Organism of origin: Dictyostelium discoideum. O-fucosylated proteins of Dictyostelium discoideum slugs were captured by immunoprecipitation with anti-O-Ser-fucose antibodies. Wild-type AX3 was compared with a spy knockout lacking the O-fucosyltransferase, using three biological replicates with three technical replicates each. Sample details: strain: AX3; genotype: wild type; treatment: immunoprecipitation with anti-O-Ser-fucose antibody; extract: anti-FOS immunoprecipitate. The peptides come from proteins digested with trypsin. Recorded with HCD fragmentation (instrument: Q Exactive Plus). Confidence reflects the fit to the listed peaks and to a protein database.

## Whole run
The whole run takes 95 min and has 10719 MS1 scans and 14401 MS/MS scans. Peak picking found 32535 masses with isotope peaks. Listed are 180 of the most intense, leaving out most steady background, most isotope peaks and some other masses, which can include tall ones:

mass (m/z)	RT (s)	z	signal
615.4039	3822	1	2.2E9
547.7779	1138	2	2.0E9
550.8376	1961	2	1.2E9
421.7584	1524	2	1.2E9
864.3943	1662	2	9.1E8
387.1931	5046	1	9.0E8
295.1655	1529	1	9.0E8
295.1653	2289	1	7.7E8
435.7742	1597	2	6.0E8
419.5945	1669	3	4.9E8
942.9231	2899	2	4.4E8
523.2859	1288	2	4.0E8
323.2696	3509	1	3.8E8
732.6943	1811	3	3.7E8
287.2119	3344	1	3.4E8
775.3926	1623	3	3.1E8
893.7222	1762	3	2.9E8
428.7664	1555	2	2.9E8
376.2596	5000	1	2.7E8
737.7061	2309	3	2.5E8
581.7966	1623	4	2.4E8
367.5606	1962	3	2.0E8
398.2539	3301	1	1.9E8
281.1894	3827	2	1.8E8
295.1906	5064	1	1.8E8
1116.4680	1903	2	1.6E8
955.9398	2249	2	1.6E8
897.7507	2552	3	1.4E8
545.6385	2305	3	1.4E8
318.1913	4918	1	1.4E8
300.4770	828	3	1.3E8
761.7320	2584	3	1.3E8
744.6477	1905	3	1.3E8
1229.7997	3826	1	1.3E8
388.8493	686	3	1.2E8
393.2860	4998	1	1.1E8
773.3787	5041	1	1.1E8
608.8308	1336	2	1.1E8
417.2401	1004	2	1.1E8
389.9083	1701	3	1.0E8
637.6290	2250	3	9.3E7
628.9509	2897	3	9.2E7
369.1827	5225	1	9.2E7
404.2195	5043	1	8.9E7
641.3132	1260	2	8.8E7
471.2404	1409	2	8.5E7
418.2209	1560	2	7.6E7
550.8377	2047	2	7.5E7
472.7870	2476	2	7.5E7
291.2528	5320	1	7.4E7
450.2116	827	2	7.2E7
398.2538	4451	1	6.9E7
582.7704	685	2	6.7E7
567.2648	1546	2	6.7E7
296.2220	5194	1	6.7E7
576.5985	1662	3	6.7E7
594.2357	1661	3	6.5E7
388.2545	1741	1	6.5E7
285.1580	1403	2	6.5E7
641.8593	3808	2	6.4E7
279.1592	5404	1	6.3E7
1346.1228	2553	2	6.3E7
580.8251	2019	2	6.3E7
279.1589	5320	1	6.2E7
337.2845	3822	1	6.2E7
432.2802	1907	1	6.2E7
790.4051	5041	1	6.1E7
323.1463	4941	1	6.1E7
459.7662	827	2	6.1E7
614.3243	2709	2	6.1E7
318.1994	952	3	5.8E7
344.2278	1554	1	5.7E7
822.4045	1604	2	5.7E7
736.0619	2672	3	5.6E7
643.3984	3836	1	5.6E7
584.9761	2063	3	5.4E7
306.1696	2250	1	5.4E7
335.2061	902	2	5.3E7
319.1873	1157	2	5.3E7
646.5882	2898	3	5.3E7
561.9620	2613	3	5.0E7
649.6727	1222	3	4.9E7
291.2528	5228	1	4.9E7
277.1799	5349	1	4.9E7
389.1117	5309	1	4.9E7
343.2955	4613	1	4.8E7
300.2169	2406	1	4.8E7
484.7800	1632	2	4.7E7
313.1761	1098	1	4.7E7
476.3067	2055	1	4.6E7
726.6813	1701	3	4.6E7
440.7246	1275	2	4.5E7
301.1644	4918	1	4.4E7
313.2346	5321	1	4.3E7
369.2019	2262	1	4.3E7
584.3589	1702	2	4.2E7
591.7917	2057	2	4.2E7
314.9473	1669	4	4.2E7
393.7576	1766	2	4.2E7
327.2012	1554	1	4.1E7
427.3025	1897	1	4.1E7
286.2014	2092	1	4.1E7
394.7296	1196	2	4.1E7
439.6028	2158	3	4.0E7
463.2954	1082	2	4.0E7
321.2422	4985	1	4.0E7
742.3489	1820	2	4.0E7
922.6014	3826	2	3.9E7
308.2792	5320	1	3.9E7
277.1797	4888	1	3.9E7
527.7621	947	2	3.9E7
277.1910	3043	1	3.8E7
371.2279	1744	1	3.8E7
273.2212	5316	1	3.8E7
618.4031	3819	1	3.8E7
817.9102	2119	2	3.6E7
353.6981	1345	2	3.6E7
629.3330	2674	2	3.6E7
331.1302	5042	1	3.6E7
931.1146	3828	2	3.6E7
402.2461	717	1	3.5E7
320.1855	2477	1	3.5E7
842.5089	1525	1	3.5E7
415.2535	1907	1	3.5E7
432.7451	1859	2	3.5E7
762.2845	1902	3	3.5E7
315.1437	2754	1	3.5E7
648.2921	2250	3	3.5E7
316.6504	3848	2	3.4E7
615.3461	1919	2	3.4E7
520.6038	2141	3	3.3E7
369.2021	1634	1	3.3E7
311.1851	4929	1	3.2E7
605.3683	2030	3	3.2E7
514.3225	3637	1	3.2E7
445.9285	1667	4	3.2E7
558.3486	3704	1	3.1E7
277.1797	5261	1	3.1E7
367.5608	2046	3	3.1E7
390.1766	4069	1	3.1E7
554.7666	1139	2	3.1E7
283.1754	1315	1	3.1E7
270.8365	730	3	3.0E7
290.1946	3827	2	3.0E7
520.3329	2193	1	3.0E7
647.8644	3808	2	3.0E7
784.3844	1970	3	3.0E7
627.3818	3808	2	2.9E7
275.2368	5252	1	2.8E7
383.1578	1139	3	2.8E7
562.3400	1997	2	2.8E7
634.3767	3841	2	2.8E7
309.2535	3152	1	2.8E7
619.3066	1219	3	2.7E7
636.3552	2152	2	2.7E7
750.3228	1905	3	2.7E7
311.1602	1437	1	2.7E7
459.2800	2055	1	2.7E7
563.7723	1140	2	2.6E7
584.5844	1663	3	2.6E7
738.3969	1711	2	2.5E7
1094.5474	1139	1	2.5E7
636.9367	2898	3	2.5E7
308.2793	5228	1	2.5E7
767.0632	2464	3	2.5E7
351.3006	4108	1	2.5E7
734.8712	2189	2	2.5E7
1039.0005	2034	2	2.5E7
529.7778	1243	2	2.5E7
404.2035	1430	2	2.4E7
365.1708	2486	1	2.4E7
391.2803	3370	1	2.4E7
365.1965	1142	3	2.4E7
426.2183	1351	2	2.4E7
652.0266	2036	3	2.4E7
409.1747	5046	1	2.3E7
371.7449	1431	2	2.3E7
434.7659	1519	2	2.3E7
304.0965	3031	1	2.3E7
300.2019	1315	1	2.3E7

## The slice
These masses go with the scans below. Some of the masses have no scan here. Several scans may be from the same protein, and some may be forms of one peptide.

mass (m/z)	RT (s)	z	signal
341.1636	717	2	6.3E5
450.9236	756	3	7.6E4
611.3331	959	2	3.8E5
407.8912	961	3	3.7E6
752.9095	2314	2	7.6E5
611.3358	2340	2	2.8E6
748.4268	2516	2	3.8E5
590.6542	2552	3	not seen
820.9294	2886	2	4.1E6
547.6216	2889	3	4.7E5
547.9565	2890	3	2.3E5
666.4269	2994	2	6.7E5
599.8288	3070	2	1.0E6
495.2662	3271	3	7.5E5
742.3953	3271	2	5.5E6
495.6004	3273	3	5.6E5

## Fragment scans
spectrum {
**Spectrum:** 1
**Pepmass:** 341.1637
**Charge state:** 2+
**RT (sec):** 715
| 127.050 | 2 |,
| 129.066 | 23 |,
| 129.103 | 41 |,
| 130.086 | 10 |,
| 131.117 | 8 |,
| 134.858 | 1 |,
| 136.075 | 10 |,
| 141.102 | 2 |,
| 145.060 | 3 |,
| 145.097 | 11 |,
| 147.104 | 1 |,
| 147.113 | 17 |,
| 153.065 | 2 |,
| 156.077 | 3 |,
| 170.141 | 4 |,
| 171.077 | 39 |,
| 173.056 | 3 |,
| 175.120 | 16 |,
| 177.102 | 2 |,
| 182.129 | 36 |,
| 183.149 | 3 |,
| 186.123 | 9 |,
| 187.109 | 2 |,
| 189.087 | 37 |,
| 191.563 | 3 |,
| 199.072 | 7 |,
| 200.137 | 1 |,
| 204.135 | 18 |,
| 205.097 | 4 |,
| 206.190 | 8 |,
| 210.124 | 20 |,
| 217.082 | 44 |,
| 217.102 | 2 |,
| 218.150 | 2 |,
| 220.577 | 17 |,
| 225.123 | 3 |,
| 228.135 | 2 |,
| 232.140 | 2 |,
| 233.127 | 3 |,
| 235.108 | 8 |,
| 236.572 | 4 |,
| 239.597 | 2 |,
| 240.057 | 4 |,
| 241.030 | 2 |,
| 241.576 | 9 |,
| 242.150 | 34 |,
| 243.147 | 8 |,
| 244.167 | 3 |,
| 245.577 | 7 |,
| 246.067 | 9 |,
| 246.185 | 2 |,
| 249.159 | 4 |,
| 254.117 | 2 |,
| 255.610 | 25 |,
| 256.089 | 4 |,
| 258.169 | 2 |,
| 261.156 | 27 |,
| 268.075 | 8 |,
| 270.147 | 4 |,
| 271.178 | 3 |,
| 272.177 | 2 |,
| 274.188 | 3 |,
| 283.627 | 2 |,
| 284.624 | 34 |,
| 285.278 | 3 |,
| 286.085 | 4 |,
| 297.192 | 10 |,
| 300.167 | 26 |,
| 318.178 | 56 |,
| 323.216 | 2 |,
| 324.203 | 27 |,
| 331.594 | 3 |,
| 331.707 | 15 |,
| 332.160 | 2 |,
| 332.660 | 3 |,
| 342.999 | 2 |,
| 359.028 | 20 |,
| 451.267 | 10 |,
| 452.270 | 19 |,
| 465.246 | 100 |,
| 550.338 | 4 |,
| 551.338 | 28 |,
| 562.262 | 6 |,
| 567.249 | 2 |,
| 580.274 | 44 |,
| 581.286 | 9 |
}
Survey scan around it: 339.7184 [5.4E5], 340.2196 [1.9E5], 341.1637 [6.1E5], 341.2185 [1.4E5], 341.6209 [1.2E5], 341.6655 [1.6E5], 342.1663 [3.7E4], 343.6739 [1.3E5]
Top candidate: TDFGGGK
Probability: 99%
From: Small ribosomal subunit protein eS24 (rps24, Q75K27)
Ions assigned: y5+ = 465.246, y4+ = 318.178, y6+ = 580.274, b2+ = 217.082, y1-H2O+ = 129.103, a2+ = 189.087, y3+ = 261.156, y4-H2O+ = 300.167, y2+ = 204.135, y1+ = 147.113, y1-NH3+ = 130.086, y2-H2O+ = 186.123, y3-H2O+ = 243.147, b2-H2O+ = 199.072, y6-H2O+ = 562.262, y5++ = 233.127, y2-NH3+ = 187.109, parent-H2O++ = 332.160

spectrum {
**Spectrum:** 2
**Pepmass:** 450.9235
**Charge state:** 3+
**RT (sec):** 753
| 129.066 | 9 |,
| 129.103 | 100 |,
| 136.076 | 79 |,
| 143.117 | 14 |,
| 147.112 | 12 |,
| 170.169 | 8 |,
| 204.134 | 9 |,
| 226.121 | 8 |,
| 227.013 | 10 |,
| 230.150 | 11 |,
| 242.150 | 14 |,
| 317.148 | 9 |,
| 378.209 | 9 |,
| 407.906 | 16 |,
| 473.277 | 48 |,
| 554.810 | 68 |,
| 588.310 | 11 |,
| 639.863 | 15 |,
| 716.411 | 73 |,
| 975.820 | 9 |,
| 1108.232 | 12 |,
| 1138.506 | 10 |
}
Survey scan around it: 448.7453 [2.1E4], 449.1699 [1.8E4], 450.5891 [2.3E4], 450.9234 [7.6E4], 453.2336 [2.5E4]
Top candidate: AGLYTKPQTSRK as its M+1 isotope
Probability: 99%
From: Small ribosomal subunit protein eS24 (rps24, Q75K27)
Ions assigned: y1-H2O+ = 129.103, Imm-Y = 136.076, y6+ = 716.411, y9++ = 554.810, y8++ = 473.277, y10+++ = 407.906, y11++ = 639.863, b3+ = 242.150, y1+ = 147.112, internal TK = 230.150, b2+ = 129.066, internal QTS = 317.148, internal PQ = 226.121

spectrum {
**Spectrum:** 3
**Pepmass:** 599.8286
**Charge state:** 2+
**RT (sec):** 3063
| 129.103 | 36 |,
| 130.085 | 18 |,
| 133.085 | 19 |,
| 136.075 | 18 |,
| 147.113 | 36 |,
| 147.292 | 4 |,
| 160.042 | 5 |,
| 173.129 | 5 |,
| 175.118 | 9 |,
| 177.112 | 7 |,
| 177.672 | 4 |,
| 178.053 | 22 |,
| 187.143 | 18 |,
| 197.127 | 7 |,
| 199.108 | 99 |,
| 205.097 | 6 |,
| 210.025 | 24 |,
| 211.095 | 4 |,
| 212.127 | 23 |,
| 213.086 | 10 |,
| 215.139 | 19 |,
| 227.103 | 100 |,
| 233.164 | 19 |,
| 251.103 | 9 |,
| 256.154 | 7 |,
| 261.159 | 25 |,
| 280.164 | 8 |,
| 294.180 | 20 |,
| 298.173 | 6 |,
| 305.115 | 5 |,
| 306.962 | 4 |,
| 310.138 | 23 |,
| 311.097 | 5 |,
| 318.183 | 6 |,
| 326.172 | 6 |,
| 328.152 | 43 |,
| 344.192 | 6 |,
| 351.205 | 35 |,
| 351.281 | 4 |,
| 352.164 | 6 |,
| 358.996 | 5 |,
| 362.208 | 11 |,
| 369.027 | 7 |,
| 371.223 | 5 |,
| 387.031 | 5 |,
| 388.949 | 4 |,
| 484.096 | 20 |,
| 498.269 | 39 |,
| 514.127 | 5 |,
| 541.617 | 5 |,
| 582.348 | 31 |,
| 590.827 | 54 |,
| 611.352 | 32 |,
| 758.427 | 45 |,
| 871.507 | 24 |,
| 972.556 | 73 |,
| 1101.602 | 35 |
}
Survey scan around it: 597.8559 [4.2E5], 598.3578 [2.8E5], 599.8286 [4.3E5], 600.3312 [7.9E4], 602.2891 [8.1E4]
Top candidate: PETIFLFGFK
Probability: 99%
From: Small ribosomal subunit protein eS24 (rps24, Q75K27)
Ions assigned: b2+ = 227.103, a2+ = 199.108, y8+ = 972.556, parent-H2O++ = 590.827, y6+ = 758.427, b3+ = 328.152, y4+ = 498.269, y1-H2O+ = 129.103, y1+ = 147.113, y3+ = 351.205, y9+ = 1101.602, y5+ = 611.352, internal IF = 261.159, y7+ = 871.507, b3-H2O+ = 310.138, y2+ = 294.180, internal IF-CO = 233.164, internal TI = 215.139, internal TI-CO = 187.143, y1-NH3+ = 130.085, internal TIF = 362.208, internal TI-H2O = 197.127, internal LFG = 318.183, internal FG = 205.097, internal FGF = 352.164

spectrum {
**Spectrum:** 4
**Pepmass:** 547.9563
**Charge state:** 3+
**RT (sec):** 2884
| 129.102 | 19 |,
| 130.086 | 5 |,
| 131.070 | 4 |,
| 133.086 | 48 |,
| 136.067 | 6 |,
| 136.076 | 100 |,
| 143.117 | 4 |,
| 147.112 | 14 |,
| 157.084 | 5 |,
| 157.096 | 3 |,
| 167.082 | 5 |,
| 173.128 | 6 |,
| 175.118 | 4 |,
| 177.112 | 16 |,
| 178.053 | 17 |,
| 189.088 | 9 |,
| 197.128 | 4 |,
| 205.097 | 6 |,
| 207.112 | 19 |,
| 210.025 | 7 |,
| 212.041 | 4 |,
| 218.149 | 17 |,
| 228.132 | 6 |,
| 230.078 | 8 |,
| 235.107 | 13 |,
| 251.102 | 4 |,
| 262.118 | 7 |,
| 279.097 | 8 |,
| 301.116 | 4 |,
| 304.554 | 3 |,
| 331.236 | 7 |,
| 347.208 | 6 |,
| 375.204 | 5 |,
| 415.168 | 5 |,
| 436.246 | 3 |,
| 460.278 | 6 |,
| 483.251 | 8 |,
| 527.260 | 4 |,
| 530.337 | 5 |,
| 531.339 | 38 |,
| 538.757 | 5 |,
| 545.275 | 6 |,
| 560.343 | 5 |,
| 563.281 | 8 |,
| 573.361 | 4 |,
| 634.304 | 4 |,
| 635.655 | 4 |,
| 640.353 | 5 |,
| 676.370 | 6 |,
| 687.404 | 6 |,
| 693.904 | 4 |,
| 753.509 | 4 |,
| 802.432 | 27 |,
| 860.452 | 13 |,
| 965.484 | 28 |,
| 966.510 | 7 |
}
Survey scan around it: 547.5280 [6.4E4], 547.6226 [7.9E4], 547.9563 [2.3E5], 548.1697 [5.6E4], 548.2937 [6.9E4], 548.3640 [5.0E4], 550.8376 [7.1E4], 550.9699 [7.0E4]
Top candidate: STGFGLIYDNLEIAK as its M+1 isotope
Probability: 99%
From: Small ribosomal subunit protein eS24 (rps24, Q75K27)
Ions assigned: Imm-Y = 136.076, y8+ = 965.484, y7+ = 802.432, y1-H2O+ = 129.102, y2+ = 218.149, y1+ = 147.112, b2+ = 189.088, y8++ = 483.251, b6+ = 563.281, internal YD = 279.097, internal DN = 230.078, y3+ = 331.236, internal GFG = 262.118, b7+ = 676.370, b6-H2O+ = 545.275, internal GF = 205.097, y6+ = 687.404, y4+ = 460.278, internal GFGL = 375.204, y1-NH3+ = 130.086, y5+ = 573.361, internal YD-CO = 251.102

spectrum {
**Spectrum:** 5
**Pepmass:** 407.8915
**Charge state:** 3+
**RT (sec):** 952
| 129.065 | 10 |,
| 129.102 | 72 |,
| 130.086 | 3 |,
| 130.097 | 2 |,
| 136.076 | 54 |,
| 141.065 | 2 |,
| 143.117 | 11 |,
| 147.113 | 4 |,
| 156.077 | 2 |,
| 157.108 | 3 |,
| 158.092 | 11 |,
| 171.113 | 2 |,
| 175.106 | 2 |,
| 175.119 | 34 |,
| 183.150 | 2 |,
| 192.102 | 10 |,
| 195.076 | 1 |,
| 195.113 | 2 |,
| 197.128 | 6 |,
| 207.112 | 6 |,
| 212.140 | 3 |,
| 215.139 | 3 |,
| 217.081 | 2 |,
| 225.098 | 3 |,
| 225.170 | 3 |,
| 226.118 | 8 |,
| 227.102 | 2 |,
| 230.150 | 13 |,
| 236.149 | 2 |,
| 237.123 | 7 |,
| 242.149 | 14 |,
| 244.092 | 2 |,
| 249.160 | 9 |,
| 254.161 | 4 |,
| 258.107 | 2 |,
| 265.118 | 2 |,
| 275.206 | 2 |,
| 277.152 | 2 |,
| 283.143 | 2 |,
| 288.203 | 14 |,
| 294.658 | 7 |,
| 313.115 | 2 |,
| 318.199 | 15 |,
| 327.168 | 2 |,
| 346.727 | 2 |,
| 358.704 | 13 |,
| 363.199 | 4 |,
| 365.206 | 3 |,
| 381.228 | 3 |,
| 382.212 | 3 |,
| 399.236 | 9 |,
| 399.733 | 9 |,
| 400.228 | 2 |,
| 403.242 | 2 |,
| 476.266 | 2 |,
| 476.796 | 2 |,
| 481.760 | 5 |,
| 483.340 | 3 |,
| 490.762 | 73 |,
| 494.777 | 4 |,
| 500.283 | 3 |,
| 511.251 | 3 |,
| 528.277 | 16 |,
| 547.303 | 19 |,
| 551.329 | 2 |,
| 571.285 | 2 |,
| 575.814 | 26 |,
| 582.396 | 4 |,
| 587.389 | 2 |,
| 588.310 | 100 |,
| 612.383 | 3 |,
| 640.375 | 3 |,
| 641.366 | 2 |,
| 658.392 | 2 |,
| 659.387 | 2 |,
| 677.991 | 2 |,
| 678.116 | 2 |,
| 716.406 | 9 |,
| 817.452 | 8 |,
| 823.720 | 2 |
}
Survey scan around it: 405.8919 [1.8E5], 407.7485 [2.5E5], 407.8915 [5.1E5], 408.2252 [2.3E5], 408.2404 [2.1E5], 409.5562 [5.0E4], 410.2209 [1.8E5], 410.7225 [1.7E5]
Top candidate: AGLYTKPQTSR
Probability: 99%
From: Small ribosomal subunit protein eS24 (rps24, Q75K27)
Ions assigned: y5+ = 588.310, y8++ = 490.762, Imm-Y = 136.076, y1+ = 175.119, y10++ = 575.814, y9++ = 547.303, b3+ = 242.149, y6++ = 358.704, internal TK = 230.150, y1-NH3+ = 158.092, internal GL-CO = 143.117, b2+ = 129.065, y6+ = 716.406, internal LY-CO = 249.160, internal PQ = 226.118, y7+ = 817.452, internal YT-CO = 237.123, y5++ = 294.658, y8-H2O++ = 481.760, y3+ = 363.199, y1-H2O+ = 157.108, y9+++ = 365.206, internal TK-H2O = 212.140, y5-NH3+ = 571.285, y7-H2O++ = 400.228, internal YT = 265.118, internal GL = 171.113, internal PQT = 327.168, internal LY = 277.152

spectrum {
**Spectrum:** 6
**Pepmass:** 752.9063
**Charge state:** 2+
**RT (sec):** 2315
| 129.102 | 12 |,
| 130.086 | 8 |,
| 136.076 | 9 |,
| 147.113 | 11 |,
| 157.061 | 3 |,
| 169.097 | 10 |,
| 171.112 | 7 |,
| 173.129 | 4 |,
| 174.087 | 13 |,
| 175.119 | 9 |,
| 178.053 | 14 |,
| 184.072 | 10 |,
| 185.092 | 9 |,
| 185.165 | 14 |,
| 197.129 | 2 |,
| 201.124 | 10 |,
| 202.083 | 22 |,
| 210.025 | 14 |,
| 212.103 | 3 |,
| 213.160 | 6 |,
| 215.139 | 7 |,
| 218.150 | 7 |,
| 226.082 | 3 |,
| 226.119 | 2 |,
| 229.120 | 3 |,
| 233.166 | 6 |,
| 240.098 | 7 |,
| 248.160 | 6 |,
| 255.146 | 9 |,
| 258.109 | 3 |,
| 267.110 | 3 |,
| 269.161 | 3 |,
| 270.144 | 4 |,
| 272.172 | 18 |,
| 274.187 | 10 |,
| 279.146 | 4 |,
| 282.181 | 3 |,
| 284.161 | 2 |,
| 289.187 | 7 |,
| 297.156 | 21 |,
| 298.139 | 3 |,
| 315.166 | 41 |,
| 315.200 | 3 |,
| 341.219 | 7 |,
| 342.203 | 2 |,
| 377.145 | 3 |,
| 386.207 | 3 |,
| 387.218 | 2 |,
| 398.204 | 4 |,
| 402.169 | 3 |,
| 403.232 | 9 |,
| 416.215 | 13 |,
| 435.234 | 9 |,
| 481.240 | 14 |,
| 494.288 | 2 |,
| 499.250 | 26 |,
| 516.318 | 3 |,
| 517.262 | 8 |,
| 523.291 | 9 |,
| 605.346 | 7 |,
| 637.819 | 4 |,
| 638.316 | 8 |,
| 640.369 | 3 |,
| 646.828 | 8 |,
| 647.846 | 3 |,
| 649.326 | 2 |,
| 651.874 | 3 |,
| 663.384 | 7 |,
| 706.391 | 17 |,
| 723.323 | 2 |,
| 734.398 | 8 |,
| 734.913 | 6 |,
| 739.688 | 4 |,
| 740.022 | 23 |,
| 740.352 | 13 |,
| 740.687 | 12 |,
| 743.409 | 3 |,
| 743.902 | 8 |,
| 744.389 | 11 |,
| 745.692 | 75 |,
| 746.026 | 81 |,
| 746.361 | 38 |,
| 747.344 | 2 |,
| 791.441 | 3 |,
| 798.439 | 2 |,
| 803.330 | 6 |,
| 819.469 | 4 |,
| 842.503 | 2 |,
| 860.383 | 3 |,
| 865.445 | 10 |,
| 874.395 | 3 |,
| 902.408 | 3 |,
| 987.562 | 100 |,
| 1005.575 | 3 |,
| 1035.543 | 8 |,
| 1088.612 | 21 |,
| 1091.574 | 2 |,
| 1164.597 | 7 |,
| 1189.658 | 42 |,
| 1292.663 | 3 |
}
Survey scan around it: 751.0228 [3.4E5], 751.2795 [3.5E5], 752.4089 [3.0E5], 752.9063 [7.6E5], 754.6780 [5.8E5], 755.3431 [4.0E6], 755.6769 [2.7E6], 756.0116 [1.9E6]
Top candidate: NSITTPAITGLYPR as its M+1 isotope
Probability: 90%
From: Bacterial transferase hexapeptide repeat-containing protein (DDB_G0278597, Q54YS4)
Ions assigned: y9+ = 987.562, y11+ = 1189.658, b3+ = 315.166, b5-H2O+ = 499.250, b2+ = 202.083, y10+ = 1088.612, b3-H2O+ = 297.156, y2+ = 272.172, y6+ = 706.391, a2+ = 174.087, b4+ = 416.215, internal PA = 169.097, b2-H2O+ = 184.072, internal SI = 201.124, y1+ = 175.119, Imm-Y = 136.076, y3+ = 435.234, y2-NH3+ = 255.146, parent-NH3++ = 743.902, b5+ = 517.262, internal GL = 171.112, y5+ = 605.346, internal IT = 215.139, b4-H2O+ = 398.204, internal SI-CO = 173.129, internal TPA = 270.144, y7+ = 819.469, y12++ = 651.874, parent-H2O++ = 743.409, b3-NH3+ = 298.139, internal PAI = 282.181, y9++ = 494.288, internal IT-H2O = 197.129, b8+ = 798.439

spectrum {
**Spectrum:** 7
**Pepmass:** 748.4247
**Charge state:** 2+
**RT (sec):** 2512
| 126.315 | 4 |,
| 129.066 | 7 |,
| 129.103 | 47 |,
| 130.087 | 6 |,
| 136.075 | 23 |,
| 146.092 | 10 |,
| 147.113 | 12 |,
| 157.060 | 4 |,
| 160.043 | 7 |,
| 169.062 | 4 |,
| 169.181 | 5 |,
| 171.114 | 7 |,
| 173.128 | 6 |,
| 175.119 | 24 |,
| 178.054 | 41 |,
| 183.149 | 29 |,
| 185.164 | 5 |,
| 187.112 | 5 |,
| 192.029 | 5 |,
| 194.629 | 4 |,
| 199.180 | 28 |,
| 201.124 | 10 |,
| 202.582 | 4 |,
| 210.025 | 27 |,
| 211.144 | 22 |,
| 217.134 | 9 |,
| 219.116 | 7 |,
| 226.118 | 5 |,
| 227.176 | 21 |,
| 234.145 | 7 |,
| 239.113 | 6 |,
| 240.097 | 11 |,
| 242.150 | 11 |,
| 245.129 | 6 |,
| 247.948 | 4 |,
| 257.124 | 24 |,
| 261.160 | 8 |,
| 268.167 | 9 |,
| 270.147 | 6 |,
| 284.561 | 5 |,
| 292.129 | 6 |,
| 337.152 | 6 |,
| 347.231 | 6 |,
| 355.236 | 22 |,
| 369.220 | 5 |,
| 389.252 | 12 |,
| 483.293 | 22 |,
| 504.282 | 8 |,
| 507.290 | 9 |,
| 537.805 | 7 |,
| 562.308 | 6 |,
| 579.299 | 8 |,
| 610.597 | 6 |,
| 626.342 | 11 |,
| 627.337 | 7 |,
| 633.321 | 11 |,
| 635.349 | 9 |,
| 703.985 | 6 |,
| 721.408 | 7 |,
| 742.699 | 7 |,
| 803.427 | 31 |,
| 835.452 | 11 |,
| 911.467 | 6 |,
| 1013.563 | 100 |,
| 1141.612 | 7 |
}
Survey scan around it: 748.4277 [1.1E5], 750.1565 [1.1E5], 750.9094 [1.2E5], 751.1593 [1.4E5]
Top candidate: LLQQPLGIEDLTR
Probability: 99%
From: Ribosomal protein S18 (DDB_G0269762, Q55D72)
Ions assigned: y9+ = 1013.563, y7+ = 803.427, a2+ = 199.180, y1+ = 175.119, b4+ = 483.293, b3+ = 355.236, b2+ = 227.176, y3+ = 389.252, y5+ = 633.321, y11-H2O++ = 626.342, internal PLG = 268.167, y11++ = 635.349, y9++ = 507.290, y4+ = 504.282, y10+ = 1141.612, y10-H2O++ = 562.308

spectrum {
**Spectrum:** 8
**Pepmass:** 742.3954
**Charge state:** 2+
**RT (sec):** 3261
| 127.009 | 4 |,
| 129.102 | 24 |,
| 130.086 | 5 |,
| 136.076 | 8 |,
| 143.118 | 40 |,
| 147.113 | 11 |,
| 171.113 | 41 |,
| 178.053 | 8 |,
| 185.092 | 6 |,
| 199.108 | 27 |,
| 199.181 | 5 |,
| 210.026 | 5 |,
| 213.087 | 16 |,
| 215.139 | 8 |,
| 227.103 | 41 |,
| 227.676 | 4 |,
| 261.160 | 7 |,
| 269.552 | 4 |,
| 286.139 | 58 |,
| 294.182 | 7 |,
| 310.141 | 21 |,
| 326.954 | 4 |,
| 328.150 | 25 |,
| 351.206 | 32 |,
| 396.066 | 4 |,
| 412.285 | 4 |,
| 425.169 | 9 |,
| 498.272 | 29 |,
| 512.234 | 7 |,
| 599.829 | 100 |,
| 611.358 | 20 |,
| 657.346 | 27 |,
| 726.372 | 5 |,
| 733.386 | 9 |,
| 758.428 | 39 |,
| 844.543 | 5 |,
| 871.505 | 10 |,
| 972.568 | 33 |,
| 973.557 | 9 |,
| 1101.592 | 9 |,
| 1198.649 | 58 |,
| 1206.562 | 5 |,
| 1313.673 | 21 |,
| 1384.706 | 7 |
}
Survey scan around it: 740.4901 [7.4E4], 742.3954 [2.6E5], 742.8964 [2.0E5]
Compared with scan 3, the neutral mass is about 285.13 Da heavier. Shared peaks include scan 3's y2+, y3+, y4+, y5+, y6+, y7+, y8+ and y9+. Shifted by that mass: that scan's b2+ to 512.234 (b5+ here).
Top candidate: VADPETIFLFGFK
Probability: 99%
From: Small ribosomal subunit protein eS24 (rps24, Q75K27)
Ions assigned: y10++ = 599.829, y10+ = 1198.649, b3+ = 286.139, internal PE = 227.103, b2+ = 171.113, a2+ = 143.118, y6+ = 758.428, y8+ = 972.568, y3+ = 351.206, y4+ = 498.272, y11++ = 657.346, internal PE-CO = 199.108, internal PET = 328.150, y1-H2O+ = 129.102, internal PET-H2O = 310.141, y11+ = 1313.673, y5+ = 611.358, internal DP = 213.087, y1+ = 147.113, y7+ = 871.505, y9+ = 1101.592, parent-H2O++ = 733.386, internal TI = 215.139, y12+ = 1384.706, internal IF = 261.160, y2+ = 294.182, b5+ = 512.234, internal DP-CO = 185.092, y1-NH3+ = 130.086, b7+ = 726.372

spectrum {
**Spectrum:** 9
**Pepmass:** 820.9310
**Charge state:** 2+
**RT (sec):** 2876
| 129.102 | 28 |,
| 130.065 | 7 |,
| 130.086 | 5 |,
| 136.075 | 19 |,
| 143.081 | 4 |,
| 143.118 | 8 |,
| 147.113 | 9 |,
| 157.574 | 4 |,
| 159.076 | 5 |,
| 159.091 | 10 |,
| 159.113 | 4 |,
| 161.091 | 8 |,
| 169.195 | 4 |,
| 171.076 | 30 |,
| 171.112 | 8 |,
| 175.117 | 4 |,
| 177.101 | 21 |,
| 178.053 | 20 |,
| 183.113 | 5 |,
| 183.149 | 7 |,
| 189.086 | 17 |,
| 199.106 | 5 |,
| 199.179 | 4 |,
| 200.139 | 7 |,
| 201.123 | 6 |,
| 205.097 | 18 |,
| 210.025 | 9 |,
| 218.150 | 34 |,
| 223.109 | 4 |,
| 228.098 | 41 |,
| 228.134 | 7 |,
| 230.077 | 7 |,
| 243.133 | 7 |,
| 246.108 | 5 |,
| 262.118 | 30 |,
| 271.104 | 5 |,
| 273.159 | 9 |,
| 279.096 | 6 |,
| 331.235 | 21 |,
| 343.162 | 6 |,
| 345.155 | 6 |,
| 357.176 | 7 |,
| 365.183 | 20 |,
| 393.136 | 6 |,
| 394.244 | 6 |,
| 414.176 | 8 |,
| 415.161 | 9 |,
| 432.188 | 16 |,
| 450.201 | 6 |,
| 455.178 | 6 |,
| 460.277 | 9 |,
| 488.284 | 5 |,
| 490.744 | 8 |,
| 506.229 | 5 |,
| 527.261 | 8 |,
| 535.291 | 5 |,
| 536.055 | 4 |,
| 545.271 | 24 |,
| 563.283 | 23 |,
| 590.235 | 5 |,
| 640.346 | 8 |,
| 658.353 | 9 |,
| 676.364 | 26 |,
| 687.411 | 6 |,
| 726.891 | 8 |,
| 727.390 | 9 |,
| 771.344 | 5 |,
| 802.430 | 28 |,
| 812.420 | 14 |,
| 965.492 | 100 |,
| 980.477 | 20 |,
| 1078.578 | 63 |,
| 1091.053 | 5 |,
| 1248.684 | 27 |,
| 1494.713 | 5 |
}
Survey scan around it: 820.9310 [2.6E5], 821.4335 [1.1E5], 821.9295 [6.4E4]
Top candidate: STGFGLIYDNLEIAK
Probability: 99%
From: Small ribosomal subunit protein eS24 (rps24, Q75K27)
Ions assigned: y8+ = 965.492, y9+ = 1078.578, b3-H2O+ = 228.098, y2+ = 218.150, internal GFG = 262.118, b2-H2O+ = 171.076, y7+ = 802.430, y1-H2O+ = 129.102, y11+ = 1248.684, b7+ = 676.364, b6-H2O+ = 545.271, b6+ = 563.283, y3+ = 331.235, internal GF-CO = 177.101, Imm-Y = 136.075, internal GF = 205.097, b2+ = 189.086, b5-H2O+ = 432.188, parent-NH3++ = 812.420, b7-H2O+ = 658.353, y1+ = 147.113, y4+ = 460.277, y13++ M+1 = 727.390, a2+ = 161.091, internal GL = 171.112, y13++ = 726.891, internal GL-CO = 143.118, internal NL = 228.134, y2-H2O+ = 200.139, internal NLE = 357.176, internal DN = 230.077, internal LE = 243.133, y6+ = 687.411, internal YD = 279.096, b5+ = 450.201, y2-NH3+ = 201.123, internal DNL = 343.162, a6+ = 535.291, b3+ = 246.108, y1-NH3+ = 130.086, internal TG = 159.076

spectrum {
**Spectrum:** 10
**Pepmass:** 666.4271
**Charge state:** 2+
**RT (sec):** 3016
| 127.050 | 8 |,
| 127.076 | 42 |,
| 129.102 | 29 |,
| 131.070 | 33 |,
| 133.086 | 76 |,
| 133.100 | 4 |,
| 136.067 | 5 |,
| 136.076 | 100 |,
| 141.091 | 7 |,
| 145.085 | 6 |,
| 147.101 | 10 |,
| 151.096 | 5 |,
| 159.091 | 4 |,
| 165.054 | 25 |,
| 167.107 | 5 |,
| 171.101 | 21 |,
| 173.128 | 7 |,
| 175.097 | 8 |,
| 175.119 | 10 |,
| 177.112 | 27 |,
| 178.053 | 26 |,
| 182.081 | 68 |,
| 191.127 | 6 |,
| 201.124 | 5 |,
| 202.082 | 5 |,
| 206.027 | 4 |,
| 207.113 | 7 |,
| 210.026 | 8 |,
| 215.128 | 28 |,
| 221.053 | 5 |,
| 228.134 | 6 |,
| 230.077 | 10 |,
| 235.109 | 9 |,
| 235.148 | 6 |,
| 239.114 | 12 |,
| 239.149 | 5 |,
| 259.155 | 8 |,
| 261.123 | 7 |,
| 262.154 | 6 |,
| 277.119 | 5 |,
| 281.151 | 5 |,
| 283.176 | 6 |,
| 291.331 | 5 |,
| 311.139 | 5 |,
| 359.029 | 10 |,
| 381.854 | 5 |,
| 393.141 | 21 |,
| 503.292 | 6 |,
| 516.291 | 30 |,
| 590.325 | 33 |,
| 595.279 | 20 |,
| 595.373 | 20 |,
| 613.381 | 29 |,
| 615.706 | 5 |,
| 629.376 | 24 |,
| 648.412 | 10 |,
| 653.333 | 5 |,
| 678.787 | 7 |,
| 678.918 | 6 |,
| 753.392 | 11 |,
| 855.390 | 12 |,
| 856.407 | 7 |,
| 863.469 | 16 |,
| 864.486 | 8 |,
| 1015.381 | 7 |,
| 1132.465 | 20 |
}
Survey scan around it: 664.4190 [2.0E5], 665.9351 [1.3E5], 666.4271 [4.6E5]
Top candidate: no confident match

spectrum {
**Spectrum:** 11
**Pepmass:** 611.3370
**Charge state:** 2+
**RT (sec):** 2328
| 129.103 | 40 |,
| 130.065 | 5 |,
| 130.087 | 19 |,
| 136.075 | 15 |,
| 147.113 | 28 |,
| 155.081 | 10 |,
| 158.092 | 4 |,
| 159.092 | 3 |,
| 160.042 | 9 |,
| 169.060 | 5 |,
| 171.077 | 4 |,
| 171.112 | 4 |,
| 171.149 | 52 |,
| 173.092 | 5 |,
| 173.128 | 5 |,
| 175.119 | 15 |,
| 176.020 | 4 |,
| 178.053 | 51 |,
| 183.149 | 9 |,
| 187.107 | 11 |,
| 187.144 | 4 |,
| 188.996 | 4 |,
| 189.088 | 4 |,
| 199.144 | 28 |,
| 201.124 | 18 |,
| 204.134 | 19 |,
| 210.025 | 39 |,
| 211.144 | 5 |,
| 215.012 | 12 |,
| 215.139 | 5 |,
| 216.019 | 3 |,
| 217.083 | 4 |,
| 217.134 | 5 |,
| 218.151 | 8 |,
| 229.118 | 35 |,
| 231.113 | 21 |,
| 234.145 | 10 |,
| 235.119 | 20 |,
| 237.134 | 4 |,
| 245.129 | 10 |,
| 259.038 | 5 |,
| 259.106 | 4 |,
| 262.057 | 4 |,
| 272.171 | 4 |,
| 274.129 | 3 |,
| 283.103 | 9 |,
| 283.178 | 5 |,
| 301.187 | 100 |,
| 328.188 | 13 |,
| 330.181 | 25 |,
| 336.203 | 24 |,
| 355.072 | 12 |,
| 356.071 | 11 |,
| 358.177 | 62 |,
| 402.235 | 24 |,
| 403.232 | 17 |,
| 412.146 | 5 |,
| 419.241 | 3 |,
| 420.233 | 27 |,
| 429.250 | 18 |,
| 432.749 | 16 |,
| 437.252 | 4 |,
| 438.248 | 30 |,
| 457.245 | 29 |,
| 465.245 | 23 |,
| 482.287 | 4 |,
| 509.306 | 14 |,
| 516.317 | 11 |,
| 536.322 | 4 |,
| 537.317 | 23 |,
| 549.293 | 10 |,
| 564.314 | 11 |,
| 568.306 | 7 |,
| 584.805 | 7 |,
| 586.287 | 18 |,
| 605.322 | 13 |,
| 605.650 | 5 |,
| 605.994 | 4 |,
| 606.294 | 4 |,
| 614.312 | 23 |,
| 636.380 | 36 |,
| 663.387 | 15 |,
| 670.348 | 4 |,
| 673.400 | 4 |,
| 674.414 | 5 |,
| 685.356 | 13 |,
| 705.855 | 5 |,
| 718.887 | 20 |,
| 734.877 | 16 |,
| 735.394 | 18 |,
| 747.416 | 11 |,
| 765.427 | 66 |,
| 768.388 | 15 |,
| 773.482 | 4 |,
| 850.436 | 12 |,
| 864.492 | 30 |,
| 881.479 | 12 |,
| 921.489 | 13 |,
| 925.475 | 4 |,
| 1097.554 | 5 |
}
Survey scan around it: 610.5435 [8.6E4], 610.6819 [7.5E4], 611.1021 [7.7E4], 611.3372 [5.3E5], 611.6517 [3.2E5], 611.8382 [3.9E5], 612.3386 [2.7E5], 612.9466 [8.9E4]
Top candidate: (-17.03)-QFVVEVVHPGK
Probability: 99%
From: Small ribosomal subunit protein eS24 (rps24, Q75K27)
Ions assigned: y3+ = 301.187, y7+ = 765.427, b3+ = 358.177, y1-H2O+ = 129.103, y6+ = 636.380, y8+ = 864.492, y4+ = 438.248, b4+ = 457.245, y1+ = 147.113, y4-H2O+ = 420.233, a3+ = 330.181, internal VVH = 336.203, y5+ = 537.317, internal EVVH = 465.245, a2+ = 231.113, y2+ = 204.134, y1-NH3+ = 130.087, a4+ = 429.250, b5+ = 586.287, y8++ = 432.749, internal VVE = 328.188, b8+ = 921.489, b6+ = 685.356, y2-NH3+ = 187.107, y7-H2O+ = 747.416, y3-H2O+ = 283.178, b2+ = 259.106, y9++ = 482.287
Apparently also in the isolation window: KGDAEIPGLTDVSFPASK, 3+, precursor 611.32. Ions: y2+ = 234.145, y4+ = 402.235, b6+ = 614.312, b8+ = 768.388, y8+ = 850.436, b9+ = 881.479, b11+ = 1097.554

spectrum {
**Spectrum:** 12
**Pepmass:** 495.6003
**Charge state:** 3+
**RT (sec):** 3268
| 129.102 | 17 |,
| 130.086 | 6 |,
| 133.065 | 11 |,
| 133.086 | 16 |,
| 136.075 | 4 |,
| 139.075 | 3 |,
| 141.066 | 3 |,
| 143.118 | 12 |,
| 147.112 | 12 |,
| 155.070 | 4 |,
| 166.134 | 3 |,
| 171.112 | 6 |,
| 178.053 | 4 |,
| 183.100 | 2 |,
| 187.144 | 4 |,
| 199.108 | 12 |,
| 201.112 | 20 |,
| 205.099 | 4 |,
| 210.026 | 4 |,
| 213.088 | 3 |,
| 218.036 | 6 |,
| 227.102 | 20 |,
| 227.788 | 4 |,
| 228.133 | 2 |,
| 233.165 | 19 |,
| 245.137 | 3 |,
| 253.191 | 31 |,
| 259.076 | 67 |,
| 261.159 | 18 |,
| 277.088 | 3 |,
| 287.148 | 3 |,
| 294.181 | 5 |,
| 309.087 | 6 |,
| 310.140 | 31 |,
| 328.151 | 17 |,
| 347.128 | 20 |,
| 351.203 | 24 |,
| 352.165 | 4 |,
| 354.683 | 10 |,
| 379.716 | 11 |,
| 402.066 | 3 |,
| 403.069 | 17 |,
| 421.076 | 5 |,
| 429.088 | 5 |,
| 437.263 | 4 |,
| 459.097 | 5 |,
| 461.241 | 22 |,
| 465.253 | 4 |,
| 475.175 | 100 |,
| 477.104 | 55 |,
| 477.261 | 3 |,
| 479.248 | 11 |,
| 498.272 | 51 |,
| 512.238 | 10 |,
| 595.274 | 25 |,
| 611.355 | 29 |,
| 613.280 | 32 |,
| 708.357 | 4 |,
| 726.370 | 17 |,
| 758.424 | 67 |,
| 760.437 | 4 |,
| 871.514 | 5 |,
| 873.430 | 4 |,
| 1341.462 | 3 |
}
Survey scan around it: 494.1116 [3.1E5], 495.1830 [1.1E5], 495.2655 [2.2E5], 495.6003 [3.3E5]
Top candidate: VADPETIFLFGFK as its M+1 isotope
Probability: 99%
From: Small ribosomal subunit protein eS24 (rps24, Q75K27)
Ions assigned: y6+ = 758.424, y4+ = 498.272, b6+ = 613.280, internal PET-H2O = 310.140, y5+ = 611.355, b6-H2O+ = 595.274, y3+ = 351.203, y1-H2O+ = 129.102, b7+ = 726.370, internal PET = 328.151, y1+ = 147.112, a2+ = 143.118, y6++ = 379.716, b5+ = 512.238, y1-NH3+ = 130.086, b2+ = 171.112, y2+ = 294.181, y7+ = 871.514, b8+ = 873.430, b7-H2O+ = 708.357, internal FGF = 352.165, internal FLFG = 465.253

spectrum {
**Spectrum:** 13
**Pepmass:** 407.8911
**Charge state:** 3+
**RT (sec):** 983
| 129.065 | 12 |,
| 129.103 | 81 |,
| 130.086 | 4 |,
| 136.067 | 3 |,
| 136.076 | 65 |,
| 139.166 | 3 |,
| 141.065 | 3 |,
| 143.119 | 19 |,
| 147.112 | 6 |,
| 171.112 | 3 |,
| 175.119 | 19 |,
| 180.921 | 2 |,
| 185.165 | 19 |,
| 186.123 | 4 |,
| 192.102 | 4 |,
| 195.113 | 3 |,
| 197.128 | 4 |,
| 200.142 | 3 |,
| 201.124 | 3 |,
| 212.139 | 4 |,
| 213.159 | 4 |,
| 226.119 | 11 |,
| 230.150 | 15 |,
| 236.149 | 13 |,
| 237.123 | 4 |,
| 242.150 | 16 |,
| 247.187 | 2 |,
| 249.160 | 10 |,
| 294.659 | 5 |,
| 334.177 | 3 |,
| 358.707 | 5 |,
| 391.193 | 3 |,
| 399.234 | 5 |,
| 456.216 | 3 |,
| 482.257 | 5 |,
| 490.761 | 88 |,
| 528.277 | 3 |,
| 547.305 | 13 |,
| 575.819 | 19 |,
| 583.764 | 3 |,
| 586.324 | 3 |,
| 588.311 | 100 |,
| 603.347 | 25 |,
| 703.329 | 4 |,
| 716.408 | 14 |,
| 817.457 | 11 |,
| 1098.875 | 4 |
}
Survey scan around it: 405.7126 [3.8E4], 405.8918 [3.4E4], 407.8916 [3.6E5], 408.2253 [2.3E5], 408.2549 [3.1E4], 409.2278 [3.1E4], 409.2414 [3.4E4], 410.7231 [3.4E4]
Same precursor as scan 5. Recurring here: scan 5's y5+, y5++, y6+, y6++, y7+, y8++, y9++ and y10++.
Top candidate: AGLYTKPQTSR
Probability: 99%
From: Small ribosomal subunit protein eS24 (rps24, Q75K27)
Ions assigned: y5+ = 588.311, y8++ = 490.761, Imm-Y = 136.076, internal GL-CO = 143.119, y1+ = 175.119, y10++ = 575.819, b3+ = 242.150, internal TK = 230.150, y6+ = 716.408, y9++ = 547.305, b2+ = 129.065, y7+ = 817.457, internal PQ = 226.119, y6++ = 358.707, y5++ = 294.659, internal TK-H2O = 212.139, internal GLY = 334.177, internal GL = 171.112

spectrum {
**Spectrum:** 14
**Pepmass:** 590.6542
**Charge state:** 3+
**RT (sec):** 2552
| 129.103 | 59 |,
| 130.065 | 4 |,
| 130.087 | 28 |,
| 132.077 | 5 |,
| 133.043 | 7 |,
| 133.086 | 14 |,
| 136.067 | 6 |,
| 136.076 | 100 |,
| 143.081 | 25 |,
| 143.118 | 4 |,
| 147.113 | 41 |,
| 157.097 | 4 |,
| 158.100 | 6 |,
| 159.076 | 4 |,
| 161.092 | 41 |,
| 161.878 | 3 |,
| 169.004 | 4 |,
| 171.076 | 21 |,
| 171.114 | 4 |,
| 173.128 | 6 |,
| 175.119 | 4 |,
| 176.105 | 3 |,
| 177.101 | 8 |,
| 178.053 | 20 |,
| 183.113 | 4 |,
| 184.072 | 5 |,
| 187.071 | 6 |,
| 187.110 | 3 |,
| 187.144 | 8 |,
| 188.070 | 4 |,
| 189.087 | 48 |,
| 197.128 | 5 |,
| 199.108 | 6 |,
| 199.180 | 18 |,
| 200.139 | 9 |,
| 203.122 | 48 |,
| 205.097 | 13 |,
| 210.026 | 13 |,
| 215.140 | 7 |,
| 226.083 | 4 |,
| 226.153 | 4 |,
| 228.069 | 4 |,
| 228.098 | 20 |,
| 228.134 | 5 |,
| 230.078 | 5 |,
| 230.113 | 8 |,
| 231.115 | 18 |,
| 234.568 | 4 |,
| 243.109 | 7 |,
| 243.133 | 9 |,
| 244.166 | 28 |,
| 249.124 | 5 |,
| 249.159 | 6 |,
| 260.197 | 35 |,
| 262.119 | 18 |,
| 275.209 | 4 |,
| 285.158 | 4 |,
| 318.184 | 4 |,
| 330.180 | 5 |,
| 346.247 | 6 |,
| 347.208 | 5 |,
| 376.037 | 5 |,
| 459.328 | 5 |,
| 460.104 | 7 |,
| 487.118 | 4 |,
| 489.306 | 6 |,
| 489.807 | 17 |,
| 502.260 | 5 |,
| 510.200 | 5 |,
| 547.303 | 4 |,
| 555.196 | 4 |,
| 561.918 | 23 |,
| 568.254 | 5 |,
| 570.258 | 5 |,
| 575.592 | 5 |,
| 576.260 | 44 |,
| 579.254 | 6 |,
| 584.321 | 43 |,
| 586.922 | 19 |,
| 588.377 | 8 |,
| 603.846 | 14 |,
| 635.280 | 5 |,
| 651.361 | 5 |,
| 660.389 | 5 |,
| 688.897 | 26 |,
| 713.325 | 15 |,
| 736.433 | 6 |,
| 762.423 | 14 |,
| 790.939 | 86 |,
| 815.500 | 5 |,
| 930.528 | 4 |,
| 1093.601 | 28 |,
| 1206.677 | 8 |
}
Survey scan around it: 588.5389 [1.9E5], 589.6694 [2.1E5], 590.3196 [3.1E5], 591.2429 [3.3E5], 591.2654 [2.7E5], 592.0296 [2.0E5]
Top candidate: STGFGLIYDNLEIAKK as its M+1 isotope
Probability: 99%
From: Small ribosomal subunit protein eS24 (rps24, Q75K27)
Ions assigned: Imm-Y = 136.076, y14++ = 790.939, y1-H2O+ = 129.103, b2+ = 189.087, parent-H2O+++ = 584.321, a2+ = 161.092, y1+ = 147.113, y1-NH3+ = 130.087, y9+ = 1093.601, y12++ = 688.897, b2-H2O+ = 171.076, b3-H2O+ = 228.098, internal GFG = 262.119, y10++ = 603.846, y13++ = 762.423, internal GF = 205.097, internal LE = 243.133, internal AK = 200.139, y10+ = 1206.677, y5+ = 588.377, internal GF-CO = 177.101, internal LE-CO = 215.140, y3+ = 346.247, y4+ = 459.328, internal DN = 230.078, y11++ = 660.389, y7+ = 815.500, internal NL = 228.134, internal TG = 159.076, internal GL-CO = 143.118, internal GL = 171.114, y2+ = 275.209, internal FGL = 318.184, y8+ = 930.528, y9++ = 547.303

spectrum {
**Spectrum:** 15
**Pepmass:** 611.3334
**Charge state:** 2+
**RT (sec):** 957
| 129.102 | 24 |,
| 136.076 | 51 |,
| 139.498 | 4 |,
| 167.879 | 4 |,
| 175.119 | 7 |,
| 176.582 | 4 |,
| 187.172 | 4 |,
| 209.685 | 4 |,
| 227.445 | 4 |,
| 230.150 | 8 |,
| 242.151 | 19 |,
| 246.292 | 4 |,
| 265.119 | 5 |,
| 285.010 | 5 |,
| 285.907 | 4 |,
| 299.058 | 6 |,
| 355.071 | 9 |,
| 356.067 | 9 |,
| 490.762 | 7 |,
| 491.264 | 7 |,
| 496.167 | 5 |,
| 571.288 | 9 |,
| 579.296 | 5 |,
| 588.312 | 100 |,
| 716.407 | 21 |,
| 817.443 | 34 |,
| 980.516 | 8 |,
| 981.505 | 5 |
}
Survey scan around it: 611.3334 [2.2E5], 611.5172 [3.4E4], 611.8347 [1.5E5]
Same neutral mass as scan 5, in a different charge state and at about the same time. Recurring here: that scan's b3+, y1+, y5+, y6+ and y8++.
Top candidate: AGLYTKPQTSR
Probability: 99%
From: Small ribosomal subunit protein eS24 (rps24, Q75K27)
Ions assigned: y5+ = 588.312, Imm-Y = 136.076, y6+ = 716.407, b3+ = 242.151, y5-NH3+ = 571.288, y8+ = 980.516, internal TK = 230.150, y4+ = 491.264, y1+ = 175.119, y8++ = 490.762, internal YT = 265.119

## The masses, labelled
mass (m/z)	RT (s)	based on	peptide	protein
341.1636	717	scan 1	TDFGGGK	rps24
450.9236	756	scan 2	AGLYTKPQTSRK as its M+1 isotope	rps24
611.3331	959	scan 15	AGLYTKPQTSR	rps24
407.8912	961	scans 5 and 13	AGLYTKPQTSR	rps24
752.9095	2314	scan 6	NSITTPAITGLYPR as its M+1 isotope	Bacterial transferase hexapeptide repeat-containing protein (Q54YS4)
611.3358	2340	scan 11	(-17.03)-QFVVEVVHPGK	rps24
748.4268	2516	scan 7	LLQQPLGIEDLTR	Ribosomal protein S18 (Q55D72)
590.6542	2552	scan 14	STGFGLIYDNLEIAKK as its M+1 isotope	rps24
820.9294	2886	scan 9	STGFGLIYDNLEIAK	rps24
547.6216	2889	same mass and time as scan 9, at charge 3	STGFGLIYDNLEIAK	rps24
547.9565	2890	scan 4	STGFGLIYDNLEIAK as its M+1 isotope	rps24
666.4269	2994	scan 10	not assigned	-
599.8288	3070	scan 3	PETIFLFGFK	rps24
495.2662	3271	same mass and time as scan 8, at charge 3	VADPETIFLFGFK	rps24
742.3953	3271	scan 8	VADPETIFLFGFK	rps24
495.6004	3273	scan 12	VADPETIFLFGFK as its M+1 isotope	rps24

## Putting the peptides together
- Scans 1, 2, 3, 4, 5, 8, 9, 11, 12, 13, 14 and 15: 8 peptides of Small ribosomal subunit protein eS24 (rps24, Q75K27). These scans cover residues 23-33, 51-86 and 96-107 of its 126 residues.